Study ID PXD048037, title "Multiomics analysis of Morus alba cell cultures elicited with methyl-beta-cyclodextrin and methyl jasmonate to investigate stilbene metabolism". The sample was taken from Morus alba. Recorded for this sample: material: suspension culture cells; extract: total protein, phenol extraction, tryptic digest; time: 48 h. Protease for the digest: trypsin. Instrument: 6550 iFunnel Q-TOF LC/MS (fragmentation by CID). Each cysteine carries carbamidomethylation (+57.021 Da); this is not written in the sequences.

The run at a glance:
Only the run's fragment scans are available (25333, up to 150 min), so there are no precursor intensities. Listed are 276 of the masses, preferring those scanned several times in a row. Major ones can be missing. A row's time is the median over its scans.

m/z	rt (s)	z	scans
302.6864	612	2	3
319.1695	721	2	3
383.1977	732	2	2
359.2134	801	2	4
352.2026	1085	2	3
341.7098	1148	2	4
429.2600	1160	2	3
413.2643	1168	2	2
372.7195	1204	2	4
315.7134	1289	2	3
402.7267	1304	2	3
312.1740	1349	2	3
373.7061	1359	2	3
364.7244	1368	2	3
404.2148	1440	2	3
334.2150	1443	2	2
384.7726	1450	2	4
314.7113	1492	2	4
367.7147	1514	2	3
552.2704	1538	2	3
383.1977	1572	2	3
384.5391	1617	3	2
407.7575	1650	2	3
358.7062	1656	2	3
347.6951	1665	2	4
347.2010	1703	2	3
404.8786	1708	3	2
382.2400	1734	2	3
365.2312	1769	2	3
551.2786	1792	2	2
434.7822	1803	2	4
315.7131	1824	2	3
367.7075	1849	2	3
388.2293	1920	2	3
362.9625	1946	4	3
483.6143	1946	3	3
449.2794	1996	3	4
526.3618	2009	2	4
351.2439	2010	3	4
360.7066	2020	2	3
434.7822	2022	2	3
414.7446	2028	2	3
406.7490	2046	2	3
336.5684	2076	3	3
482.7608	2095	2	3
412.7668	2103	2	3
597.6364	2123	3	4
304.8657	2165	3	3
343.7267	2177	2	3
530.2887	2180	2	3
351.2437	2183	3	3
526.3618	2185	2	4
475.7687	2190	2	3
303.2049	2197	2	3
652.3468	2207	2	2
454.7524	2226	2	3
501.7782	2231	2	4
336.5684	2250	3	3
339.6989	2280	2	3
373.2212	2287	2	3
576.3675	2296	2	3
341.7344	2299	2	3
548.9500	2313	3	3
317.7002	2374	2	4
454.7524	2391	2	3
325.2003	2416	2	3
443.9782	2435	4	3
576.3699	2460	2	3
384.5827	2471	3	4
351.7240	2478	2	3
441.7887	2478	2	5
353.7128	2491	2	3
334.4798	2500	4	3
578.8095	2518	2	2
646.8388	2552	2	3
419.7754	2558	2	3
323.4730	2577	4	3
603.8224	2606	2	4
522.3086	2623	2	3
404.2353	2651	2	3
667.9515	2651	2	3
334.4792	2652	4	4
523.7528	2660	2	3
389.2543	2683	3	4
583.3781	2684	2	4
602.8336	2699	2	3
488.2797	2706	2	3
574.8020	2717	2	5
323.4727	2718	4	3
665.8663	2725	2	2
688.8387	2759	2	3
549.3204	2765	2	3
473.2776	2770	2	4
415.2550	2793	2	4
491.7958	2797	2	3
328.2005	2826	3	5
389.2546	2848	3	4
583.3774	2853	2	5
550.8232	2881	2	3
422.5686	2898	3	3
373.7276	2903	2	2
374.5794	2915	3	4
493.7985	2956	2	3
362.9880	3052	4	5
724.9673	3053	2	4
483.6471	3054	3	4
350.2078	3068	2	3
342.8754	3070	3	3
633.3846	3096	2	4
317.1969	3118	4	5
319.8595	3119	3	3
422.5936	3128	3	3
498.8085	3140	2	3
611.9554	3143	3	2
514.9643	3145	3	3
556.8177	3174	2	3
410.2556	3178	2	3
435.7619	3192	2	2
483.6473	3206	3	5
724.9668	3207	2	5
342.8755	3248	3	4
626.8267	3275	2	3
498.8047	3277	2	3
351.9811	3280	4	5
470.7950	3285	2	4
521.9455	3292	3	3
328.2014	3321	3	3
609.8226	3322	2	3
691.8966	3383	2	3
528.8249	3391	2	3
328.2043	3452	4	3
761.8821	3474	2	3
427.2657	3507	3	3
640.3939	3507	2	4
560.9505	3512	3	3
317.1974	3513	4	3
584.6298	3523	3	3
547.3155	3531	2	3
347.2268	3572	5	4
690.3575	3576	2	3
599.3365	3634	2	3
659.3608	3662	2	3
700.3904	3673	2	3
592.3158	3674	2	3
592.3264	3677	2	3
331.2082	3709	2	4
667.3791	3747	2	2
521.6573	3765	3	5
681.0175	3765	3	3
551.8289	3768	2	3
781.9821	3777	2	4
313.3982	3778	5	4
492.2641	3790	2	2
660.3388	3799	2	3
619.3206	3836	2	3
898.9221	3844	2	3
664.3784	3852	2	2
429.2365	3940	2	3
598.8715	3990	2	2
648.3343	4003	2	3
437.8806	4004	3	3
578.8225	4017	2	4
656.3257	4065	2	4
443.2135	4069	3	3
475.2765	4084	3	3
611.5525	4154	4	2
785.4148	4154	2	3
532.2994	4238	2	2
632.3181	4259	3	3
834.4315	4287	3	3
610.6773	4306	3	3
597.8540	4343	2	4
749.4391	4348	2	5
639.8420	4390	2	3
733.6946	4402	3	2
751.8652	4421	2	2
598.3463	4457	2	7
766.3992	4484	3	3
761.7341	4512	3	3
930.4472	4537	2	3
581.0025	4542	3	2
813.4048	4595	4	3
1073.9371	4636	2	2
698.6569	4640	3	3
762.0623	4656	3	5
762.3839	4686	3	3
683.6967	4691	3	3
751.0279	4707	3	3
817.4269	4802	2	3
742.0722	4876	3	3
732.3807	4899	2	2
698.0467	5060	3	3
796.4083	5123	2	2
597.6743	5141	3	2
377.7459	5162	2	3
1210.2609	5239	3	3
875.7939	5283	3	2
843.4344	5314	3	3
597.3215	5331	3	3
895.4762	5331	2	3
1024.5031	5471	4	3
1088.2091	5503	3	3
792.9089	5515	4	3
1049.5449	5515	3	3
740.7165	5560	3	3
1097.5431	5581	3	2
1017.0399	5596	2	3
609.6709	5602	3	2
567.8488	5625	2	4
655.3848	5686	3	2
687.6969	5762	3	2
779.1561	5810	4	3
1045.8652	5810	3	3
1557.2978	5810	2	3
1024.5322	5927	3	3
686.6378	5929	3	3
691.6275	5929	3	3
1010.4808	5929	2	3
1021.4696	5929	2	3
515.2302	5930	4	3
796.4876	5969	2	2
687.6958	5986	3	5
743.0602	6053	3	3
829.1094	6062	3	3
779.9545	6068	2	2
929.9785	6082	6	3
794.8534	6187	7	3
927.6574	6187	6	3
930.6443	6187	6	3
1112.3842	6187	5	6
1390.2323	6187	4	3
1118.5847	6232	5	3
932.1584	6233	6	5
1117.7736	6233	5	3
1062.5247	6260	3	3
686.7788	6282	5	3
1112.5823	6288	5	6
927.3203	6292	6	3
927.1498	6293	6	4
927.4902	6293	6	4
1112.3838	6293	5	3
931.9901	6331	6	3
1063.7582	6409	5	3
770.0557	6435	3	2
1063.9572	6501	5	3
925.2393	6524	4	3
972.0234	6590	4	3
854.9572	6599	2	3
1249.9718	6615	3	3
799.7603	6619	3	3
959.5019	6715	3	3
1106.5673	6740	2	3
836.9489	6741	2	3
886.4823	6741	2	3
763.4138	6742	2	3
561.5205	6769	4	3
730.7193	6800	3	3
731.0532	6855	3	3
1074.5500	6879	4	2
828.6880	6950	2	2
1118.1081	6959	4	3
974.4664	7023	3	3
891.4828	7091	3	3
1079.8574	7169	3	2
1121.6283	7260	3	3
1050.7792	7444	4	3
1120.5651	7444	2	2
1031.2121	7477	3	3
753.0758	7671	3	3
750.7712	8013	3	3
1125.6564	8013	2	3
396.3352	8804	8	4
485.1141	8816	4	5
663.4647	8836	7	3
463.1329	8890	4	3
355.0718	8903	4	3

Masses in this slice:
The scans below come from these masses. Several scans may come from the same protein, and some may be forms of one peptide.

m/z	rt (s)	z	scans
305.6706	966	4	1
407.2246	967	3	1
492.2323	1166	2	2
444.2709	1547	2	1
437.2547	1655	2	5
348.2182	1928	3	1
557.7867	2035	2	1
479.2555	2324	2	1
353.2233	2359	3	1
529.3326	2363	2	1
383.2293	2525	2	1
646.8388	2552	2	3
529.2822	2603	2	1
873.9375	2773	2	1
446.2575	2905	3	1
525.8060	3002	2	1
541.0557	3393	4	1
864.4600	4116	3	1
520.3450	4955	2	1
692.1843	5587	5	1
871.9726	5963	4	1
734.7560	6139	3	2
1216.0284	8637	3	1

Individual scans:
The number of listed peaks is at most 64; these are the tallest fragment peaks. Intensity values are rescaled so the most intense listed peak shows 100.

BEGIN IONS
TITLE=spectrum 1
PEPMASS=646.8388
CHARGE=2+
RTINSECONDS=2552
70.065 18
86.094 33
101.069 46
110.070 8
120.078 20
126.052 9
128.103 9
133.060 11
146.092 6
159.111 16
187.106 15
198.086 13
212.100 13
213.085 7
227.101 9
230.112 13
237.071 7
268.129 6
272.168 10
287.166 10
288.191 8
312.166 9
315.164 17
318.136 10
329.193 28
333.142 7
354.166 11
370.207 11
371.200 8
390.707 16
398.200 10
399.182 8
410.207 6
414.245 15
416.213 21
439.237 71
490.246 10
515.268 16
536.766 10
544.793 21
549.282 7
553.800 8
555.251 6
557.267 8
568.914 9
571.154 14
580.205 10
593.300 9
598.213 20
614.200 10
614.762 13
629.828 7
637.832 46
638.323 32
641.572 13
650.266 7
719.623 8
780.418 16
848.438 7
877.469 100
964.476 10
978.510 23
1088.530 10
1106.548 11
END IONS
What it could be:
1. SVQTPPPAWPGR (confidence 99%)
Protein: 1-deoxy-D-xylulose-5-phosphate reductoisomerase (DXR, A0A1D8KVV4, Morus alba)
Labelled peaks: 329.193 = y3 | 515.268 = y4 | 780.418 = y7 | 390.707 = y7²⁺ | 877.469 = y8 | 439.237 = y8²⁺ | 978.510 = y9 | 553.800 = y10²⁺ | 187.106 = b2 | 315.164 = b3 | 416.213 = b4 | 964.476 = b9 | 312.166 = y3-NH3 | 544.793 = y10-H2O²⁺ | 398.200 = b4-H2O | 399.182 = b4-NH3 | 593.300 = b6-NH3 | 159.111 = a2 | 287.166 = a3 | 637.832 = precursor-H2O²⁺ | 638.323 = precursor-NH3²⁺ | 212.100 = QT-H2O internal | 230.112 = QT internal | 549.282 = PPPAW internal | 70.065 = immonium P | 101.069 = immonium Q

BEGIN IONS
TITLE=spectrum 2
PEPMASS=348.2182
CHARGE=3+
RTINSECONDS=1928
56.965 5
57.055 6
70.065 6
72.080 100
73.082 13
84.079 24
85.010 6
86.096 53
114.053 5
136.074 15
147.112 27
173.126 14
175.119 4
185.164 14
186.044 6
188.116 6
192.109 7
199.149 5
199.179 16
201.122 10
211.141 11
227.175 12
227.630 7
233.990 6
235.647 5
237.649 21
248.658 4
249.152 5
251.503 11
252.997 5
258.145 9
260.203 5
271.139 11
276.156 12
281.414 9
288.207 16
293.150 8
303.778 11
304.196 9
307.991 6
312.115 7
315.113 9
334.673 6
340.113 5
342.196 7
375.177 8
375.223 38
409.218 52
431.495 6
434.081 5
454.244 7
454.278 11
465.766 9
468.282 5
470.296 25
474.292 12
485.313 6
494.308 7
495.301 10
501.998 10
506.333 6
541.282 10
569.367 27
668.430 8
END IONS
What it could be:
1. KVLEVVVEK (confidence 85%)
Protein: DnaJ-like protein (L484_012593, W9QKT3, Morus notabilis)
Labelled peaks: 147.112 = y1 | 276.156 = y2 | 375.223 = y3 | 188.116 = y3²⁺ | 474.292 = y4 | 237.649 = y4²⁺ | 470.296 = b4 | 569.367 = b5 | 668.430 = b6 | 258.145 = y2-H2O | 211.141 = b2-NH3 | 72.080 = immonium V | 86.096 = immonium L/I | 73.082 = immonium V M+1

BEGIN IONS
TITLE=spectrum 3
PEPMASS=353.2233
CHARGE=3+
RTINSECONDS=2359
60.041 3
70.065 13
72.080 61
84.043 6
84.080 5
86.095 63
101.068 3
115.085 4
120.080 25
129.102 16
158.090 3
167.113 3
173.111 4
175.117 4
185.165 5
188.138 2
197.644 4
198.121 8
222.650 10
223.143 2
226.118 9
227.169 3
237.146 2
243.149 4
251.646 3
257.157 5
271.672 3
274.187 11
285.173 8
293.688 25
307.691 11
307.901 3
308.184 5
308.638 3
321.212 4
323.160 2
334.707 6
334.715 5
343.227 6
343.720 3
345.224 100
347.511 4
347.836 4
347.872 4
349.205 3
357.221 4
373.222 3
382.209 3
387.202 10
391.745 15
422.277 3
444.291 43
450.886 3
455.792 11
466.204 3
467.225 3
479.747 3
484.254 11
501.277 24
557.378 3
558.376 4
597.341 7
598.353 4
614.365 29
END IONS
What it could be:
1. FKPQIVAVR (confidence 99%)
Protein: 1-deoxy-D-xylulose-5-phosphate reductoisomerase (DXR, A0A1D8KVV4, Morus alba)
Labelled peaks: 175.117 = y1 | 274.187 = y2 | 345.224 = y3 | 444.291 = y4 | 222.650 = y4²⁺ | 557.378 = y5 | 343.227 = y6²⁺ | 391.745 = y7²⁺ | 455.792 = y8²⁺ | 373.222 = b3 | 501.277 = b4 | 614.365 = b5 | 307.691 = b5²⁺ | 357.221 = b6²⁺ | 158.090 = y1-NH3 | 257.157 = y2-NH3 | 334.707 = y6-NH3²⁺ | 484.254 = b4-NH3 | 597.341 = b5-NH3 | 226.118 = PQ internal | 70.065 = immonium P | 72.080 = immonium V | 84.043 = immonium Q-NH3 | 84.080 = immonium K-NH3 | 86.095 = immonium L/I | 120.080 = immonium F

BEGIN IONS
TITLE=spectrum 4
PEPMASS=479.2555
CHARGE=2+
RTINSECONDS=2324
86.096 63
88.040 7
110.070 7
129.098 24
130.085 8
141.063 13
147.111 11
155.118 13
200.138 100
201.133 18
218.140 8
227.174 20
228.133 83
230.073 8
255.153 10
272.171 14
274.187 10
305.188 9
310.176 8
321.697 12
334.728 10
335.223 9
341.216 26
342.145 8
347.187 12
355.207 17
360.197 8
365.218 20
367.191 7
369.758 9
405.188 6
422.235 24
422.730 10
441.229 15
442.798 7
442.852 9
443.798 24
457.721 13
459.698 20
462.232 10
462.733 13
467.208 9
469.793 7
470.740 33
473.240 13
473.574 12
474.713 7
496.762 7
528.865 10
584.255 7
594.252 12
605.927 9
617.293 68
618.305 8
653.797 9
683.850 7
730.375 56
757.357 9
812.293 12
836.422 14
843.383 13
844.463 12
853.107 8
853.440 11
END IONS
What it could be:
1. NLLYSGYK (confidence 99%)
Protein: Acid phosphatase 1 (L484_006982, W9S6E0, Morus notabilis)
Labelled peaks: 147.111 = y1 | 310.176 = y2 | 367.191 = y3 | 617.293 = y5 | 730.375 = y6 | 422.235 = y7²⁺ | 228.133 = b2 | 341.216 = b3 | 130.085 = y1-NH3 | 200.138 = a2 | 470.740 = precursor-NH3²⁺ | 227.174 = LL internal | 86.096 = immonium L/I

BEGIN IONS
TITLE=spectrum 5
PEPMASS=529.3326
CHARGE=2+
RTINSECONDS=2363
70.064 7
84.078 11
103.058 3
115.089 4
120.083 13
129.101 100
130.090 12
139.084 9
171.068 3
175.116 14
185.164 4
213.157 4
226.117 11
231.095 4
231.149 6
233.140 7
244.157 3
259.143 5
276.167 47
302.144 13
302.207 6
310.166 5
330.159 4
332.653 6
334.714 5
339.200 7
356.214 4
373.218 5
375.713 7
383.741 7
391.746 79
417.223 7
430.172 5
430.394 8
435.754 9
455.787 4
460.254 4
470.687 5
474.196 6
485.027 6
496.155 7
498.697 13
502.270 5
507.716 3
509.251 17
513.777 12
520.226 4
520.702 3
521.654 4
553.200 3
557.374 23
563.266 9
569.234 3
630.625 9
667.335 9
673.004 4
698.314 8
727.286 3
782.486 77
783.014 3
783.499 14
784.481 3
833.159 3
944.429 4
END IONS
Same neutral mass as scan 3, at another charge and at about the same time. Recurring here: scan 3's b3, y1, y5, y7²⁺ and y8²⁺.
What it could be:
1. FKPQIVAVR (confidence 95%)
Protein: 1-deoxy-D-xylulose-5-phosphate reductoisomerase (DXR, A0A1D8KVV4, Morus alba)
Labelled peaks: 175.116 = y1 | 557.374 = y5 | 782.486 = y7 | 391.746 = y7²⁺ | 455.787 = y8²⁺ | 276.167 = b2 | 373.218 = b3 | 784.481 = b7 | 334.714 = y6-NH3²⁺ | 259.143 = b2-NH3 | 383.741 = b7-H2O²⁺ | 185.164 = IV-CO internal | 213.157 = IV internal | 226.117 = PQ internal | 339.200 = PQI internal | 70.064 = immonium P | 120.083 = immonium F

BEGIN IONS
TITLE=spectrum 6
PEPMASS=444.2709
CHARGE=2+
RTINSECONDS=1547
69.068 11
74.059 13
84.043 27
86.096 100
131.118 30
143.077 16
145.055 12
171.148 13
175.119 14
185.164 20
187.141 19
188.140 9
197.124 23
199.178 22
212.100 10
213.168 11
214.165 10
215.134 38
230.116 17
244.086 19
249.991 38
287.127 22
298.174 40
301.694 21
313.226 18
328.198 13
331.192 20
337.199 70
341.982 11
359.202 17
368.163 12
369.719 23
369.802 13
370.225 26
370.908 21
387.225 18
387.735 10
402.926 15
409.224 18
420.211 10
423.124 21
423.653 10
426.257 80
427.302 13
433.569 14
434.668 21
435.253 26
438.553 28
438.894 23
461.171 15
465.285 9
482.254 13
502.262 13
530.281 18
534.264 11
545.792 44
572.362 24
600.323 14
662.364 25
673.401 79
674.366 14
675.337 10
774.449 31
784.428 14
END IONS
What it could be:
1. ITTQGVIR (confidence 50%)
Protein: Alba-like protein C9orf23-like protein (L484_015196, W9SB58, Morus notabilis), if the peptide is right
Labelled peaks: 175.119 = y1 | 572.362 = y5 | 673.401 = y6 | 337.199 = y6²⁺ | 774.449 = y7 | 387.735 = y7²⁺ | 600.323 = b6 | 328.198 = y6-H2O²⁺ | 298.174 = b3-H2O | 187.141 = a2 | 74.059 = immonium T | 84.043 = immonium Q-NH3 | 86.096 = immonium L/I

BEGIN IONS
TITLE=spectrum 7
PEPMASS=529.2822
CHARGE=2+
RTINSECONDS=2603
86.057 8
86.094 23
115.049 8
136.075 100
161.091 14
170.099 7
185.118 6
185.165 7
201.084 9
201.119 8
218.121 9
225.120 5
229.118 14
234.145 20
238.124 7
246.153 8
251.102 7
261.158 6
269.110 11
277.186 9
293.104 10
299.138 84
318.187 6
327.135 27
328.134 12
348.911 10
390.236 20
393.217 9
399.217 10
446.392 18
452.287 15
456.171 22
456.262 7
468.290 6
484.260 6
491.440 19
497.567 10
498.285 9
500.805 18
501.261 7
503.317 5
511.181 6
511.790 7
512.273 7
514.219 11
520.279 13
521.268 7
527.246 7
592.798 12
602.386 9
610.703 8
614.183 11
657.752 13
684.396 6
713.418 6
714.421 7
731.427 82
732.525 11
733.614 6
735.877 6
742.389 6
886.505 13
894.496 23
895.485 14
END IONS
What it could be:
1. YYEVLGVSK (confidence 98%)
Protein: DnaJ-like protein (L484_012593, W9QKT3, Morus notabilis)
Labelled peaks: 234.145 = y2 | 390.236 = y4 | 503.317 = y5 | 602.386 = y6 | 731.427 = y7 | 894.496 = y8 | 327.135 = b2 | 456.171 = b3 | 713.418 = y7-H2O | 299.138 = a2 | 520.279 = precursor-H2O²⁺ | 229.118 = EV internal | 86.094 = immonium L/I | 136.075 = immonium Y

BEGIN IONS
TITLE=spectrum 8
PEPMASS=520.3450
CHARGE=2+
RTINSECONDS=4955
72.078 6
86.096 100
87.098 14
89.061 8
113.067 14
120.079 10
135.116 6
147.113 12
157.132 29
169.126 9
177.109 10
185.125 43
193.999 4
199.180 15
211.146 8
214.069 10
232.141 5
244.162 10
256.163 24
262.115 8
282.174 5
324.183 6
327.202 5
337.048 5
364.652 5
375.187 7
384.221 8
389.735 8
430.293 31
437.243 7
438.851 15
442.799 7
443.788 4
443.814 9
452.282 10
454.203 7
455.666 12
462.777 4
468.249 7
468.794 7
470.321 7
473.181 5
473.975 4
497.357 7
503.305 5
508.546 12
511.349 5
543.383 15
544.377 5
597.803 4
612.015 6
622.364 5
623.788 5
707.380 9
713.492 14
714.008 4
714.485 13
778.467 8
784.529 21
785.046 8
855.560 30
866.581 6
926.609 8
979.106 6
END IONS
What it could be:
1. LAAAGILGILK (confidence 90%)
Protein: Phosphotransferase (L484_026284, W9R6M8, Morus notabilis)
Labelled peaks: 147.113 = y1 | 543.383 = y5 | 713.492 = y7 | 784.529 = y8 | 855.560 = y9 | 926.609 = y10 | 185.125 = b2 | 256.163 = b3 | 327.202 = b4 | 384.221 = b5 | 157.132 = a2 | 511.349 = precursor-H2O²⁺ | 86.096 = immonium L/I | 87.098 = immonium L/I M+1

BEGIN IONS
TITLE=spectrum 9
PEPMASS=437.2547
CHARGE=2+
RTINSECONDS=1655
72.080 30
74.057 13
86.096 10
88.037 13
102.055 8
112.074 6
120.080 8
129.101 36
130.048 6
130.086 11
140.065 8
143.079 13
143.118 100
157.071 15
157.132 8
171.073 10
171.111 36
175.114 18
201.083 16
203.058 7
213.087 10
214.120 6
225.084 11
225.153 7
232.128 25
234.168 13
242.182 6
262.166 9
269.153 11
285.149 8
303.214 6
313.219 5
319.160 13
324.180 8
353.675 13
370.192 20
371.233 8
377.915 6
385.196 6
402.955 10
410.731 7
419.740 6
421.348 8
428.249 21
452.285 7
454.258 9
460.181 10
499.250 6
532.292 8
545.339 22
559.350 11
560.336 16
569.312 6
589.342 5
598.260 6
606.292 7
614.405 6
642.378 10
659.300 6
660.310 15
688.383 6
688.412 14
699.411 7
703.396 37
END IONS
What it could be: unknown

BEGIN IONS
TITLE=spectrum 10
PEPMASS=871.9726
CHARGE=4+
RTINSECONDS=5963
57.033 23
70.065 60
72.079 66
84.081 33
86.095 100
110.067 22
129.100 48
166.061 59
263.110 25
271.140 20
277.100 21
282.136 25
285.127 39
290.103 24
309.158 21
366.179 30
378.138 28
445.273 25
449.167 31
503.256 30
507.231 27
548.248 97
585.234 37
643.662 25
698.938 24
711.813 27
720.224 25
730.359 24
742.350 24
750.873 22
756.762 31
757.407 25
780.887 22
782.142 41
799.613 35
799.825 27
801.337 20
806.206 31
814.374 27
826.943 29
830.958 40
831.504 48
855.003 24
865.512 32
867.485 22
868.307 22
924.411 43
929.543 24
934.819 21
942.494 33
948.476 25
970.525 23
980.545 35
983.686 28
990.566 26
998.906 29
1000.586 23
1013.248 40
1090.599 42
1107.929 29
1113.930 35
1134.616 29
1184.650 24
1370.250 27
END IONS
What it could be:
1. [Formyl]-HPDAVTVVTGIVGCAGLKPTVAAIEAGKDIALANK (confidence 40%)
Protein: 1-deoxy-D-xylulose-5-phosphate reductoisomerase (DXR, A0A1D8KVV4, Morus alba), if the peptide is right
Labelled peaks: 445.273 = y4 | 929.543 = y9 | 1000.586 = y10 | 990.566 = y20²⁺ | 1134.616 = y23²⁺ | 756.762 = y23³⁺ | 166.061 = b1 | 263.110 = b2 | 378.138 = b3 | 548.248 = b5 | 948.476 = b9 | 503.256 = b10²⁺ | 129.100 = y1-H2O | 730.359 = b7-H2O | 942.494 = b19-NH3²⁺ | 867.485 = precursor-H2O⁴⁺ | 70.065 = immonium P | 72.079 = immonium V | 84.081 = immonium K-NH3 | 86.095 = immonium L/I

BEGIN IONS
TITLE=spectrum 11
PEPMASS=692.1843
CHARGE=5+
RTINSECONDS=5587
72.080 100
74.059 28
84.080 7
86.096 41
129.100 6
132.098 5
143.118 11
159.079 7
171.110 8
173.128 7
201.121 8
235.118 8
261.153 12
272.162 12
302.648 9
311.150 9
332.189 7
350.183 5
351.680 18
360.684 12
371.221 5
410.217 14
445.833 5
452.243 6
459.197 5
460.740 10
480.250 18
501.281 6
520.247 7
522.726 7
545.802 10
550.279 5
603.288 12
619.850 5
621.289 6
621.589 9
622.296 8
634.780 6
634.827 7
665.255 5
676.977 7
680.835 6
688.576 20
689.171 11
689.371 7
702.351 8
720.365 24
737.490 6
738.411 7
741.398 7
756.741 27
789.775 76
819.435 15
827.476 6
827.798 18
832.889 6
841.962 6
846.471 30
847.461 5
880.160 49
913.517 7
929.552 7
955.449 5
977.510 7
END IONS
What it could be:
1. HPDAVTVVTGIVGCAGLKPTVAAIEAGKDIALANK (confidence 90%)
Protein: 1-deoxy-D-xylulose-5-phosphate reductoisomerase (DXR, A0A1D8KVV4, Morus alba)
Labelled peaks: 74.059 = y1²⁺ | 261.153 = y2 | 332.189 = y3 | 929.552 = y9 | 756.741 = y23³⁺ | 789.775 = y24³⁺ | 827.476 = y25³⁺ | 846.471 = y26³⁺ | 880.160 = y27³⁺ | 235.118 = b2 | 520.247 = b5 | 621.289 = b6 | 311.150 = b6²⁺ | 720.365 = b7 | 360.684 = b7²⁺ | 819.435 = b8 | 410.217 = b8²⁺ | 460.740 = b9²⁺ | 977.510 = b10 | 545.802 = b11²⁺ | 129.100 = y1-H2O | 603.288 = b6-H2O | 702.351 = b7-H2O | 351.680 = b7-H2O²⁺ | 480.250 = b10-H2O²⁺ | 688.576 = precursor-H2O⁵⁺ | 143.118 = AV-CO internal | 171.110 = AV internal | 173.128 = VT-CO internal | 201.121 = VT internal | 72.080 = immonium V | 84.080 = immonium K-NH3 | 86.096 = immonium L/I

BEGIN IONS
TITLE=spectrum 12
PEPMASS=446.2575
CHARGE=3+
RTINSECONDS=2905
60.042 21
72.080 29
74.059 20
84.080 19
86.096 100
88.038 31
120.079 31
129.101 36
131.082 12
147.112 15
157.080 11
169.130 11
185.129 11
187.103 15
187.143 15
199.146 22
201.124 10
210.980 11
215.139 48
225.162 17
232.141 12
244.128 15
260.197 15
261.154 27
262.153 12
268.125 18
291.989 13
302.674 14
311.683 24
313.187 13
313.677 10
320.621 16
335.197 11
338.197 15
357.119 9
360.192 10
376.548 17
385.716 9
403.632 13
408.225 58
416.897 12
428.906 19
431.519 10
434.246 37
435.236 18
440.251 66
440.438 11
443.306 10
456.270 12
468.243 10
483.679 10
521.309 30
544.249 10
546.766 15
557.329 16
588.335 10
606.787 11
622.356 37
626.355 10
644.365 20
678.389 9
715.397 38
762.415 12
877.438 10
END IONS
What it could be:
1. KITVDSATLFNK (confidence 90%)
Protein: 1-deoxy-D-xylulose-5-phosphate reductoisomerase (DXR, A0A1D8KVV4, Morus alba)
Labelled peaks: 147.112 = y1 | 74.059 = y1²⁺ | 261.154 = y2 | 131.082 = y2²⁺ | 408.225 = y3 | 521.309 = y4 | 622.356 = y5 | 311.683 = y5²⁺ | 557.329 = b5 | 644.365 = b6 | 715.397 = b7 | 129.101 = y1-H2O | 244.128 = y2-NH3 | 302.674 = y5-H2O²⁺ | 338.197 = y6-H2O²⁺ | 762.415 = y7-H2O | 877.438 = y8-H2O | 225.162 = b2-NH3 | 626.355 = b6-H2O | 313.677 = b6-H2O²⁺ | 456.270 = b9-H2O²⁺ | 440.251 = precursor-H2O³⁺ | 187.143 = IT-CO internal | 201.124 = TV internal | 215.139 = IT internal | 72.080 = immonium V | 84.080 = immonium K-NH3 | 86.096 = immonium L/I | 88.038 = immonium D | 120.079 = immonium F

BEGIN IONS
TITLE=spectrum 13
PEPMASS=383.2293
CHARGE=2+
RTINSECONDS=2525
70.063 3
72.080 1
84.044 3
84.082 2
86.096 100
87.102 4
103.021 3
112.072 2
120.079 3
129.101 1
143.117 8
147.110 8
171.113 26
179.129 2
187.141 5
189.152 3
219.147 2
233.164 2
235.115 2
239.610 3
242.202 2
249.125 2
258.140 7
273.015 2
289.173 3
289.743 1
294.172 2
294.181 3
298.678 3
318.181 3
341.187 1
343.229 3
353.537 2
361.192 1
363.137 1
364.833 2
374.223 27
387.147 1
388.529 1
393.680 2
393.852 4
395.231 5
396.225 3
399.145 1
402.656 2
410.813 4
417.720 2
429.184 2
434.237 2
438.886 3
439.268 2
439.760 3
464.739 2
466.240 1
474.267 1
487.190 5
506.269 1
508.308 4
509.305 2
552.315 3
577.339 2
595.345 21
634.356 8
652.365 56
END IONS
What it could be:
1. LGSLTFK (confidence 99%)
Protein: 1-deoxy-D-xylulose-5-phosphate reductoisomerase (DXR, A0A1D8KVV4, Morus alba)
Labelled peaks: 147.110 = y1 | 294.181 = y2 | 395.231 = y3 | 508.308 = y4 | 595.345 = y5 | 652.365 = y6 | 171.113 = b2 | 258.140 = b3 | 129.101 = y1-H2O | 577.339 = y5-H2O | 289.173 = y5-H2O²⁺ | 634.356 = y6-H2O | 143.117 = a2 | 374.223 = precursor-H2O²⁺ | 249.125 = TF internal | 84.082 = immonium K-NH3 | 86.096 = immonium L/I | 120.079 = immonium F

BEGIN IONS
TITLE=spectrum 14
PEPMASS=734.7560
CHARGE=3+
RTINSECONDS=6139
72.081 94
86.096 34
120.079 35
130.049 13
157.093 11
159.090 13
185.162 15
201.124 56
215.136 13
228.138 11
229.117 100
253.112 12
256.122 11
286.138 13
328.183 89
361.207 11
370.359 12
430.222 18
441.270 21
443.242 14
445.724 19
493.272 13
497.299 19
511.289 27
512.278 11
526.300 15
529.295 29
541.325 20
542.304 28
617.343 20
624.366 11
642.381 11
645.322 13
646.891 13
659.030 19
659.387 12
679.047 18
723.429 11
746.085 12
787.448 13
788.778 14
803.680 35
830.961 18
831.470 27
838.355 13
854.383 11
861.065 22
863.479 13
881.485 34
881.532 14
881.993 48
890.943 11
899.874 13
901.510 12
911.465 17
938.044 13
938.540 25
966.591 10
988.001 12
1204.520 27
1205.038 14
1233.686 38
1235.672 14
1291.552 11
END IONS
What it could be:
1. DLVLTSGALVPLLAQLNEHAK (confidence 90%)
Protein: Importin subunit alpha (L484_006217, W9R5N1, Morus notabilis)
Labelled peaks: 512.278 = y9²⁺ | 1233.686 = y11 | 617.343 = y11²⁺ | 723.429 = y13²⁺ | 787.448 = y15²⁺ | 830.961 = y16²⁺ | 881.485 = y17²⁺ | 938.044 = y18²⁺ | 229.117 = b2 | 328.183 = b3 | 441.270 = b4 | 542.304 = b5 | 201.124 = a2 | 72.081 = immonium V | 86.096 = immonium L/I | 831.470 = y16²⁺ M+1 | 881.993 = y17²⁺ M+1 | 938.540 = y18²⁺ M+1

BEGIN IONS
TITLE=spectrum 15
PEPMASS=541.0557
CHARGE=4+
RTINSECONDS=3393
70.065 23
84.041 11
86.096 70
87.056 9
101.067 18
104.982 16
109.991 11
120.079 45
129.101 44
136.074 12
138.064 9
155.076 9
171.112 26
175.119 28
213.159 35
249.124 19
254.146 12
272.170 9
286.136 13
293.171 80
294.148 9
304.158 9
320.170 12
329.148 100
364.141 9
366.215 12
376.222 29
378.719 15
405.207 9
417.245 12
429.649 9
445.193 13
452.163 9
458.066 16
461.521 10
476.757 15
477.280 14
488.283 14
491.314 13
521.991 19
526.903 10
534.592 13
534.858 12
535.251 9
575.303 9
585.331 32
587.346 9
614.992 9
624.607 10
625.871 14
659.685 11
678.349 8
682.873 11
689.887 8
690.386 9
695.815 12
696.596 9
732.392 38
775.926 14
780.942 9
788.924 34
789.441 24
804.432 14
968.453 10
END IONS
What it could be:
1. GKPQPQFEQVRPALPALER (confidence 90%)
Protein: a variant or close relative of Importin subunit alpha (L484_006217, W9R5N1, Morus notabilis)
Labelled peaks: 175.119 = y1 | 304.158 = y2 | 417.245 = y3 | 488.283 = y4 | 585.331 = y5 | 293.171 = y5²⁺ | 689.887 = y12²⁺ | 732.392 = b13²⁺ | 788.924 = b14²⁺ | 376.222 = y7-H2O²⁺ | 70.065 = immonium P | 86.096 = immonium L/I | 120.079 = immonium F | 690.386 = y12²⁺ M+1

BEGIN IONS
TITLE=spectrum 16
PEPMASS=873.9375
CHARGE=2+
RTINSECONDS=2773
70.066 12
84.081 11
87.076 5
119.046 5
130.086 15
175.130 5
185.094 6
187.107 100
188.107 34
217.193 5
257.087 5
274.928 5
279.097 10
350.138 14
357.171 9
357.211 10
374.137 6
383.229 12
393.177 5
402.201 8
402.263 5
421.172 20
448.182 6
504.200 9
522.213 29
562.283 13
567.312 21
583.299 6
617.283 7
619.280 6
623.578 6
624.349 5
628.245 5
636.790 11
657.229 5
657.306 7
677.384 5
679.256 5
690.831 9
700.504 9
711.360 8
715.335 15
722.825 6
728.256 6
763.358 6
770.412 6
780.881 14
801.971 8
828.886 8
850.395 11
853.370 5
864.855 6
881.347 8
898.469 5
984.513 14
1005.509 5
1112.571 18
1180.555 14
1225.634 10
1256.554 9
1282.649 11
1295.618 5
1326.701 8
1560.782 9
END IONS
What it could be:
1. DYAATLQSSSRPSPVPA (confidence 99%)
Protein: 1-deoxy-D-xylulose-5-phosphate reductoisomerase (DXR, A0A1D8KVV4, Morus alba)
Labelled peaks: 187.107 = y2 | 383.229 = y4 | 567.312 = y6 | 984.513 = y10 | 1112.571 = y11 | 1225.634 = y12 | 1326.701 = y13 | 279.097 = b2 | 350.138 = b3 | 421.172 = b4 | 522.213 = b5 | 763.358 = b7 | 850.395 = b8 | 1180.555 = b11 | 1560.782 = b15 | 780.881 = b15²⁺ | 504.200 = b5-H2O | 617.283 = b6-H2O | 722.825 = b14-NH3²⁺ | 393.177 = a4 | 357.211 = AATL internal | 70.066 = immonium P

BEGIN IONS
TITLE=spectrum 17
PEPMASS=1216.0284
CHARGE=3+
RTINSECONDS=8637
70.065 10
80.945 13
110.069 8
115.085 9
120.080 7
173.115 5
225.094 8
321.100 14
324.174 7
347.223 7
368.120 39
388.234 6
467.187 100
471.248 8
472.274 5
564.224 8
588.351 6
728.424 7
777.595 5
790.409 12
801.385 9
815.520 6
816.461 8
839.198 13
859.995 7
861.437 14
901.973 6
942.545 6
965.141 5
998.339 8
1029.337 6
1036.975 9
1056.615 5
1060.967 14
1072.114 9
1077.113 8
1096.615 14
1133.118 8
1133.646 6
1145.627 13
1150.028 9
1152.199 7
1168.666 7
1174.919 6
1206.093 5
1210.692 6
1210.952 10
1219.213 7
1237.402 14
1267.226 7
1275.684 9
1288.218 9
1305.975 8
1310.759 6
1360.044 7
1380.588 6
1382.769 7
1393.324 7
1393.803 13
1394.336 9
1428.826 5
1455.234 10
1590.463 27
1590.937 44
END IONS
What it could be:
1. [Formyl]-DSHVPILAPLPIGFAVFLVHLATIPITGTGINPAR (confidence 25%)
2. DS[Formyl]HVPILAPLPIGFAVFLVHLATIPITGTGINPAR (confidence 10%)
The fragments leave the site open.
Protein: Putative aquaporin PIP1-4 (L484_024265, W9QHC5, Morus notabilis), if the peptide is right
Labelled peaks for the first candidate: 1096.615 = y11 | 1310.759 = y13 | 816.461 = y16²⁺ | 1288.218 = y25²⁺ | 1393.324 = y27²⁺ | 1428.826 = y28²⁺ | 1590.463 = y31²⁺ | 368.120 = b3 | 467.187 = b4 | 790.409 = b7 | 861.437 = b8 | 1168.666 = b22²⁺ | 1072.114 = y21-H2O²⁺ | 225.094 = b4-H2O²⁺ | 70.065 = immonium P | 110.069 = immonium H | 120.080 = immonium F

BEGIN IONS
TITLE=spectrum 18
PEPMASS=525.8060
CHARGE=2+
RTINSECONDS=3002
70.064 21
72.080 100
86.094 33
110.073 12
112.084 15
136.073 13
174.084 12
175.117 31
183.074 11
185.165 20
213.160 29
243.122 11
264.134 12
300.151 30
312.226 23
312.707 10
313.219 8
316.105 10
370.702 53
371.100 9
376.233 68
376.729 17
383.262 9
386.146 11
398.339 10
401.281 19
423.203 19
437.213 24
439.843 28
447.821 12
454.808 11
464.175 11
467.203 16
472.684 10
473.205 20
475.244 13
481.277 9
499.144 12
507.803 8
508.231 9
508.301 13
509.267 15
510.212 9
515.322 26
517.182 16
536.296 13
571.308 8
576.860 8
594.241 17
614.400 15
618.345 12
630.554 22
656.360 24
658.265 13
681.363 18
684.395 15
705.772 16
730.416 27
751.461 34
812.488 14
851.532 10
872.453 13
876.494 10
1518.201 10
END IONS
What it could be:
1. [Formyl]-TAVHVNLIR (confidence 80%)
2. T[Formyl]AVHVNLIR (confidence 5%)
The fragments leave the site open.
Protein: UBA and UBX domain-containing protein (L484_014152, W9RY20, Morus notabilis)
Labelled peaks for the first candidate: 175.117 = y1 | 401.281 = y3 | 515.322 = y4 | 614.400 = y5 | 751.461 = y6 | 376.233 = y6²⁺ | 300.151 = b3 | 437.213 = b4 | 876.494 = b8 | 183.074 = b2-H2O | 72.080 = immonium V | 86.094 = immonium L/I | 110.073 = immonium H

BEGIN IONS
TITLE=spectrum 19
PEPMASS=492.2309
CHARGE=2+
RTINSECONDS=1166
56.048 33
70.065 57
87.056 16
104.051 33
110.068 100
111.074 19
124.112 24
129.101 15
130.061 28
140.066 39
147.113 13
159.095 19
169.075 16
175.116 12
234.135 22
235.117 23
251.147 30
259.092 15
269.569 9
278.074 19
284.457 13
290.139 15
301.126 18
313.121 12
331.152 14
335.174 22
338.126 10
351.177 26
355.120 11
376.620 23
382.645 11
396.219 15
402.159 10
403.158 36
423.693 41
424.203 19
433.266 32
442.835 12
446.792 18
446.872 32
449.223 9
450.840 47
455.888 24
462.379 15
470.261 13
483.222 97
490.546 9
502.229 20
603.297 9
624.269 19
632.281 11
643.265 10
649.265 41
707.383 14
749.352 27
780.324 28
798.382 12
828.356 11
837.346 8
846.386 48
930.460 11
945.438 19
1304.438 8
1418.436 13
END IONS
What it could be:
1. HPNWNMGK (confidence 99%)
Protein: 1-deoxy-D-xylulose-5-phosphate reductoisomerase (DXR, A0A1D8KVV4, Morus alba)
Labelled peaks: 147.113 = y1 | 335.174 = y3 | 449.223 = y4 | 749.352 = y6 | 846.386 = y7 | 423.693 = y7²⁺ | 235.117 = b2 | 780.324 = b6 | 837.346 = b7 | 129.101 = y1-H2O | 331.152 = b3-H2O | 483.222 = precursor-H2O²⁺ | 643.265 = PNWNM internal | 70.065 = immonium P | 87.056 = immonium N | 104.051 = immonium M

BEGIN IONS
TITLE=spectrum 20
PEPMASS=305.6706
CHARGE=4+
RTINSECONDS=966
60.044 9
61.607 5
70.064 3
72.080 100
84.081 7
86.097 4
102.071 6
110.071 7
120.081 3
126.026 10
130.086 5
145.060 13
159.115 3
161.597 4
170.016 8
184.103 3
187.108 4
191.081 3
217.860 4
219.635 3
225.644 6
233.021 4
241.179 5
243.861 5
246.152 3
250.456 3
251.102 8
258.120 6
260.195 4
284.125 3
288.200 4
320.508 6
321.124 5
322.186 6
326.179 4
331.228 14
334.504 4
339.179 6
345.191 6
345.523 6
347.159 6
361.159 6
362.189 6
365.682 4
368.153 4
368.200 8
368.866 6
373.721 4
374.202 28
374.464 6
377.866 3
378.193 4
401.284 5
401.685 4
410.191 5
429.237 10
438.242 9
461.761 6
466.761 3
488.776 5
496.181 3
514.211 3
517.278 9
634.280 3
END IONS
What it could be:
1. VSGTEHAHILR (confidence 99%)
Protein: Sucrose synthase (L484_011123, W9QMM2, Morus notabilis)
Labelled peaks: 288.200 = y2 | 401.284 = y3 | 373.721 = y6²⁺ | 438.242 = y7²⁺ | 488.776 = y8²⁺ | 326.179 = y8³⁺ | 517.278 = y9²⁺ | 345.191 = y9³⁺ | 374.202 = y10³⁺ | 187.108 = b2 | 410.191 = b8²⁺ | 429.237 = y7-H2O²⁺ | 159.115 = a2 | 145.060 = SG internal | 322.186 = AHI internal | 368.153 = TEH internal | 60.044 = immonium S | 72.080 = immonium V | 86.097 = immonium L/I | 110.071 = immonium H | 345.523 = y9³⁺ M+1

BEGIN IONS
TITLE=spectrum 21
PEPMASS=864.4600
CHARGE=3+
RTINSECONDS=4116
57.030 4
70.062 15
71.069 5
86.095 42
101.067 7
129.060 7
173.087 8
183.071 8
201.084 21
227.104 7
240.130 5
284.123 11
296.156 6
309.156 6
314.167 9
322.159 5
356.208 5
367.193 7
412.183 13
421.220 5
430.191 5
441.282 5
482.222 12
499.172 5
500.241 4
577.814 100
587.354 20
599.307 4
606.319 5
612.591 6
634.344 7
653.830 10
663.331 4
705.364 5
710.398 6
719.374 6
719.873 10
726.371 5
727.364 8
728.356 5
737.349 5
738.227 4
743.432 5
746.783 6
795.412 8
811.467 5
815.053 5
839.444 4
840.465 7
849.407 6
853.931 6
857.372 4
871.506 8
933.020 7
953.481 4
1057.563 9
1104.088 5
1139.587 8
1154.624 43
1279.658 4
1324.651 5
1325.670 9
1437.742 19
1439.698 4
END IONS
What it could be:
1. EALADVEEKPEIIPGEQGVIEVAR (confidence 99%)
Protein: 1-deoxy-D-xylulose-5-phosphate reductoisomerase (DXR, A0A1D8KVV4, Morus alba)
Labelled peaks: 587.354 = y5 | 743.432 = y7 | 871.506 = y8 | 1057.563 = y10 | 1154.624 = y11 | 577.814 = y11²⁺ | 634.344 = y12²⁺ | 1104.088 = y20²⁺ | 1139.587 = y21²⁺ | 201.084 = b2 | 314.167 = b3 | 500.241 = b5 | 599.307 = b6 | 728.356 = b7 | 857.372 = b8 | 1324.651 = b12 | 1437.742 = b13 | 719.374 = b13²⁺ | 953.481 = b18²⁺ | 296.156 = b3-H2O | 367.193 = b4-H2O | 482.222 = b5-H2O | 653.830 = b12-H2O²⁺ | 227.104 = PE internal | 284.123 = PGE internal | 412.183 = PGEQ internal | 86.095 = immonium L/I | 719.873 = b13²⁺ M+1

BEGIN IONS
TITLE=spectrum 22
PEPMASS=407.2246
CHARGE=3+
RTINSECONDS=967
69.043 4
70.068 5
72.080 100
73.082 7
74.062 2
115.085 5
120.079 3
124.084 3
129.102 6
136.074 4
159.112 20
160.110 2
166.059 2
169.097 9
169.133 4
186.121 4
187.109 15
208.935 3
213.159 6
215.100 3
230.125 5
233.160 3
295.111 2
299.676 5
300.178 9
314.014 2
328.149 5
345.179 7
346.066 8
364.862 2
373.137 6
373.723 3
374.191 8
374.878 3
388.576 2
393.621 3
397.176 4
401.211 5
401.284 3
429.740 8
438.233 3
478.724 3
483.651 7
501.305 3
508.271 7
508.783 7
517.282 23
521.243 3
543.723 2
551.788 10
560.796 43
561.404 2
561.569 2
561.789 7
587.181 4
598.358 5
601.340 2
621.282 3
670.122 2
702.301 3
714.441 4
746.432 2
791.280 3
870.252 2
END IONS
Same neutral mass as scan 20, in a different charge state and at about the same time. Shared peaks include scan 20's b2, y3, y6²⁺ and y9²⁺.
What it could be:
1. VSGTEHAHILR (confidence 95%)
Protein: Sucrose synthase (L484_011123, W9QMM2, Morus notabilis)
Labelled peaks: 401.284 = y3 | 746.432 = y6 | 373.723 = y6²⁺ | 517.282 = y9²⁺ | 560.796 = y10²⁺ | 187.109 = b2 | 345.179 = b4 | 429.740 = y7-NH3²⁺ | 508.271 = y9-H2O²⁺ | 551.788 = y10-H2O²⁺ | 169.097 = b2-H2O | 159.112 = a2 | 72.080 = immonium V | 73.082 = immonium V M+1

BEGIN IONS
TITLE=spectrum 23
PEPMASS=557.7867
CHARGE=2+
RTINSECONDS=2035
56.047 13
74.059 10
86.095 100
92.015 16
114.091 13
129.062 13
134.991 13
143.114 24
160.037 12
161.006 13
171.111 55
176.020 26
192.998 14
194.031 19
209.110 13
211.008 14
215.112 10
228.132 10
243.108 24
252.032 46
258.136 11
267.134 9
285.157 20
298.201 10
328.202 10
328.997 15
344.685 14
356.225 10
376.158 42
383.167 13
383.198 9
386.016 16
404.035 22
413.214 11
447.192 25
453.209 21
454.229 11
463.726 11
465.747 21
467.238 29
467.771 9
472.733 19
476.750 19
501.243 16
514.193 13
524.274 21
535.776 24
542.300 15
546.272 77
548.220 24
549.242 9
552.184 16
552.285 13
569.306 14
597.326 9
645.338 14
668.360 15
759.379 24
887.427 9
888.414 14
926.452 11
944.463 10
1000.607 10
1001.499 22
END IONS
What it could be:
1. LGGGANVVAHGY (confidence 99%)
Protein: Putative aquaporin PIP1-4 (L484_024265, W9QHC5, Morus notabilis)
Labelled peaks: 376.158 = y3 | 447.192 = y4 | 546.272 = y5 | 645.338 = y6 | 759.379 = y7 | 887.427 = y9 | 944.463 = y10 | 472.733 = y10²⁺ | 1001.499 = y11 | 501.243 = y11²⁺ | 171.111 = b2 | 228.132 = b3 | 285.157 = b4 | 569.306 = b7 | 668.360 = b8 | 453.209 = b6-NH3 | 552.285 = b7-NH3 | 243.108 = GAN internal | 86.095 = immonium L/I

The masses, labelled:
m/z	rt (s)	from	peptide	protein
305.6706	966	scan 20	VSGTEHAHILR	Sucrose synthase (W9QMM2)
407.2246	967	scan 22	VSGTEHAHILR	Sucrose synthase (W9QMM2)
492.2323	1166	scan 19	HPNWNMGK	DXR
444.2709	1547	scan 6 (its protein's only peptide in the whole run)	ITTQGVIR (uncertain)	Alba-like protein C9orf23-like protein (W9SB58), if the peptide is right (rests on one peptide)
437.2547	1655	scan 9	no label	-
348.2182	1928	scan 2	KVLEVVVEK	DnaJ-like protein (W9QKT3)
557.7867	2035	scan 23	LGGGANVVAHGY	Putative aquaporin PIP1-4 (W9QHC5)
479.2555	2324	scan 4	NLLYSGYK	Acid phosphatase 1 (W9S6E0)
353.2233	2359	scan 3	FKPQIVAVR	DXR
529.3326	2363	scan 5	FKPQIVAVR	DXR
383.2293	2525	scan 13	LGSLTFK	DXR
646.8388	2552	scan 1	SVQTPPPAWPGR	DXR
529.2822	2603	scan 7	YYEVLGVSK	DnaJ-like protein (W9QKT3)
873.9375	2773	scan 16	DYAATLQSSSRPSPVPA	DXR
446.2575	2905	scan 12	KITVDSATLFNK	DXR
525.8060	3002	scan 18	[Formyl]-TAVHVNLIR (site uncertain)	UBA and UBX domain-containing protein (W9RY20)
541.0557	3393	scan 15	GKPQPQFEQVRPALPALER	a variant or close relative of Importin subunit alpha (W9R5N1)
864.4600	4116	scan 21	EALADVEEKPEIIPGEQGVIEVAR	DXR
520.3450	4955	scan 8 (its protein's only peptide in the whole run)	LAAAGILGILK	Phosphotransferase (W9R6M8) (rests on one peptide)
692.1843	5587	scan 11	HPDAVTVVTGIVGCAGLKPTVAAIEAGKDIALANK	DXR
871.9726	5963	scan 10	[Formyl]-HPDAVTVVTGIVGCAGLKPTVAAIEAGKDIALANK (only a guess)	DXR, if the peptide is right
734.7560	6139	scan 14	DLVLTSGALVPLLAQLNEHAK	Importin subunit alpha (W9R5N1)
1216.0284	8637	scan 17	[Formyl]-DSHVPILAPLPIGFAVFLVHLATIPITGTGINPAR (only a guess)	Putative aquaporin PIP1-4 (W9QHC5), if the peptide is right

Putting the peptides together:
- Scans 1, 3, 5, 11, 12, 13, 16, 19 and 21: 8 peptides of 1-deoxy-D-xylulose-5-phosphate reductoisomerase (DXR, A0A1D8KVV4, Morus alba). These scans cover residues 50-61, 122-130, 140-198, 272-291, 368-374 and 455-471 of its 471 residues. Scan 10 may belong here too.
- Scans 2 and 7: 2 peptides of DnaJ-like protein (L484_012593, W9QKT3, Morus notabilis). These scans cover residues 14-22 and 220-228 of its 417 residues.
- Scans 14 and 15: 2 peptides of Importin subunit alpha (L484_006217, W9R5N1, Morus notabilis) or of its close relatives.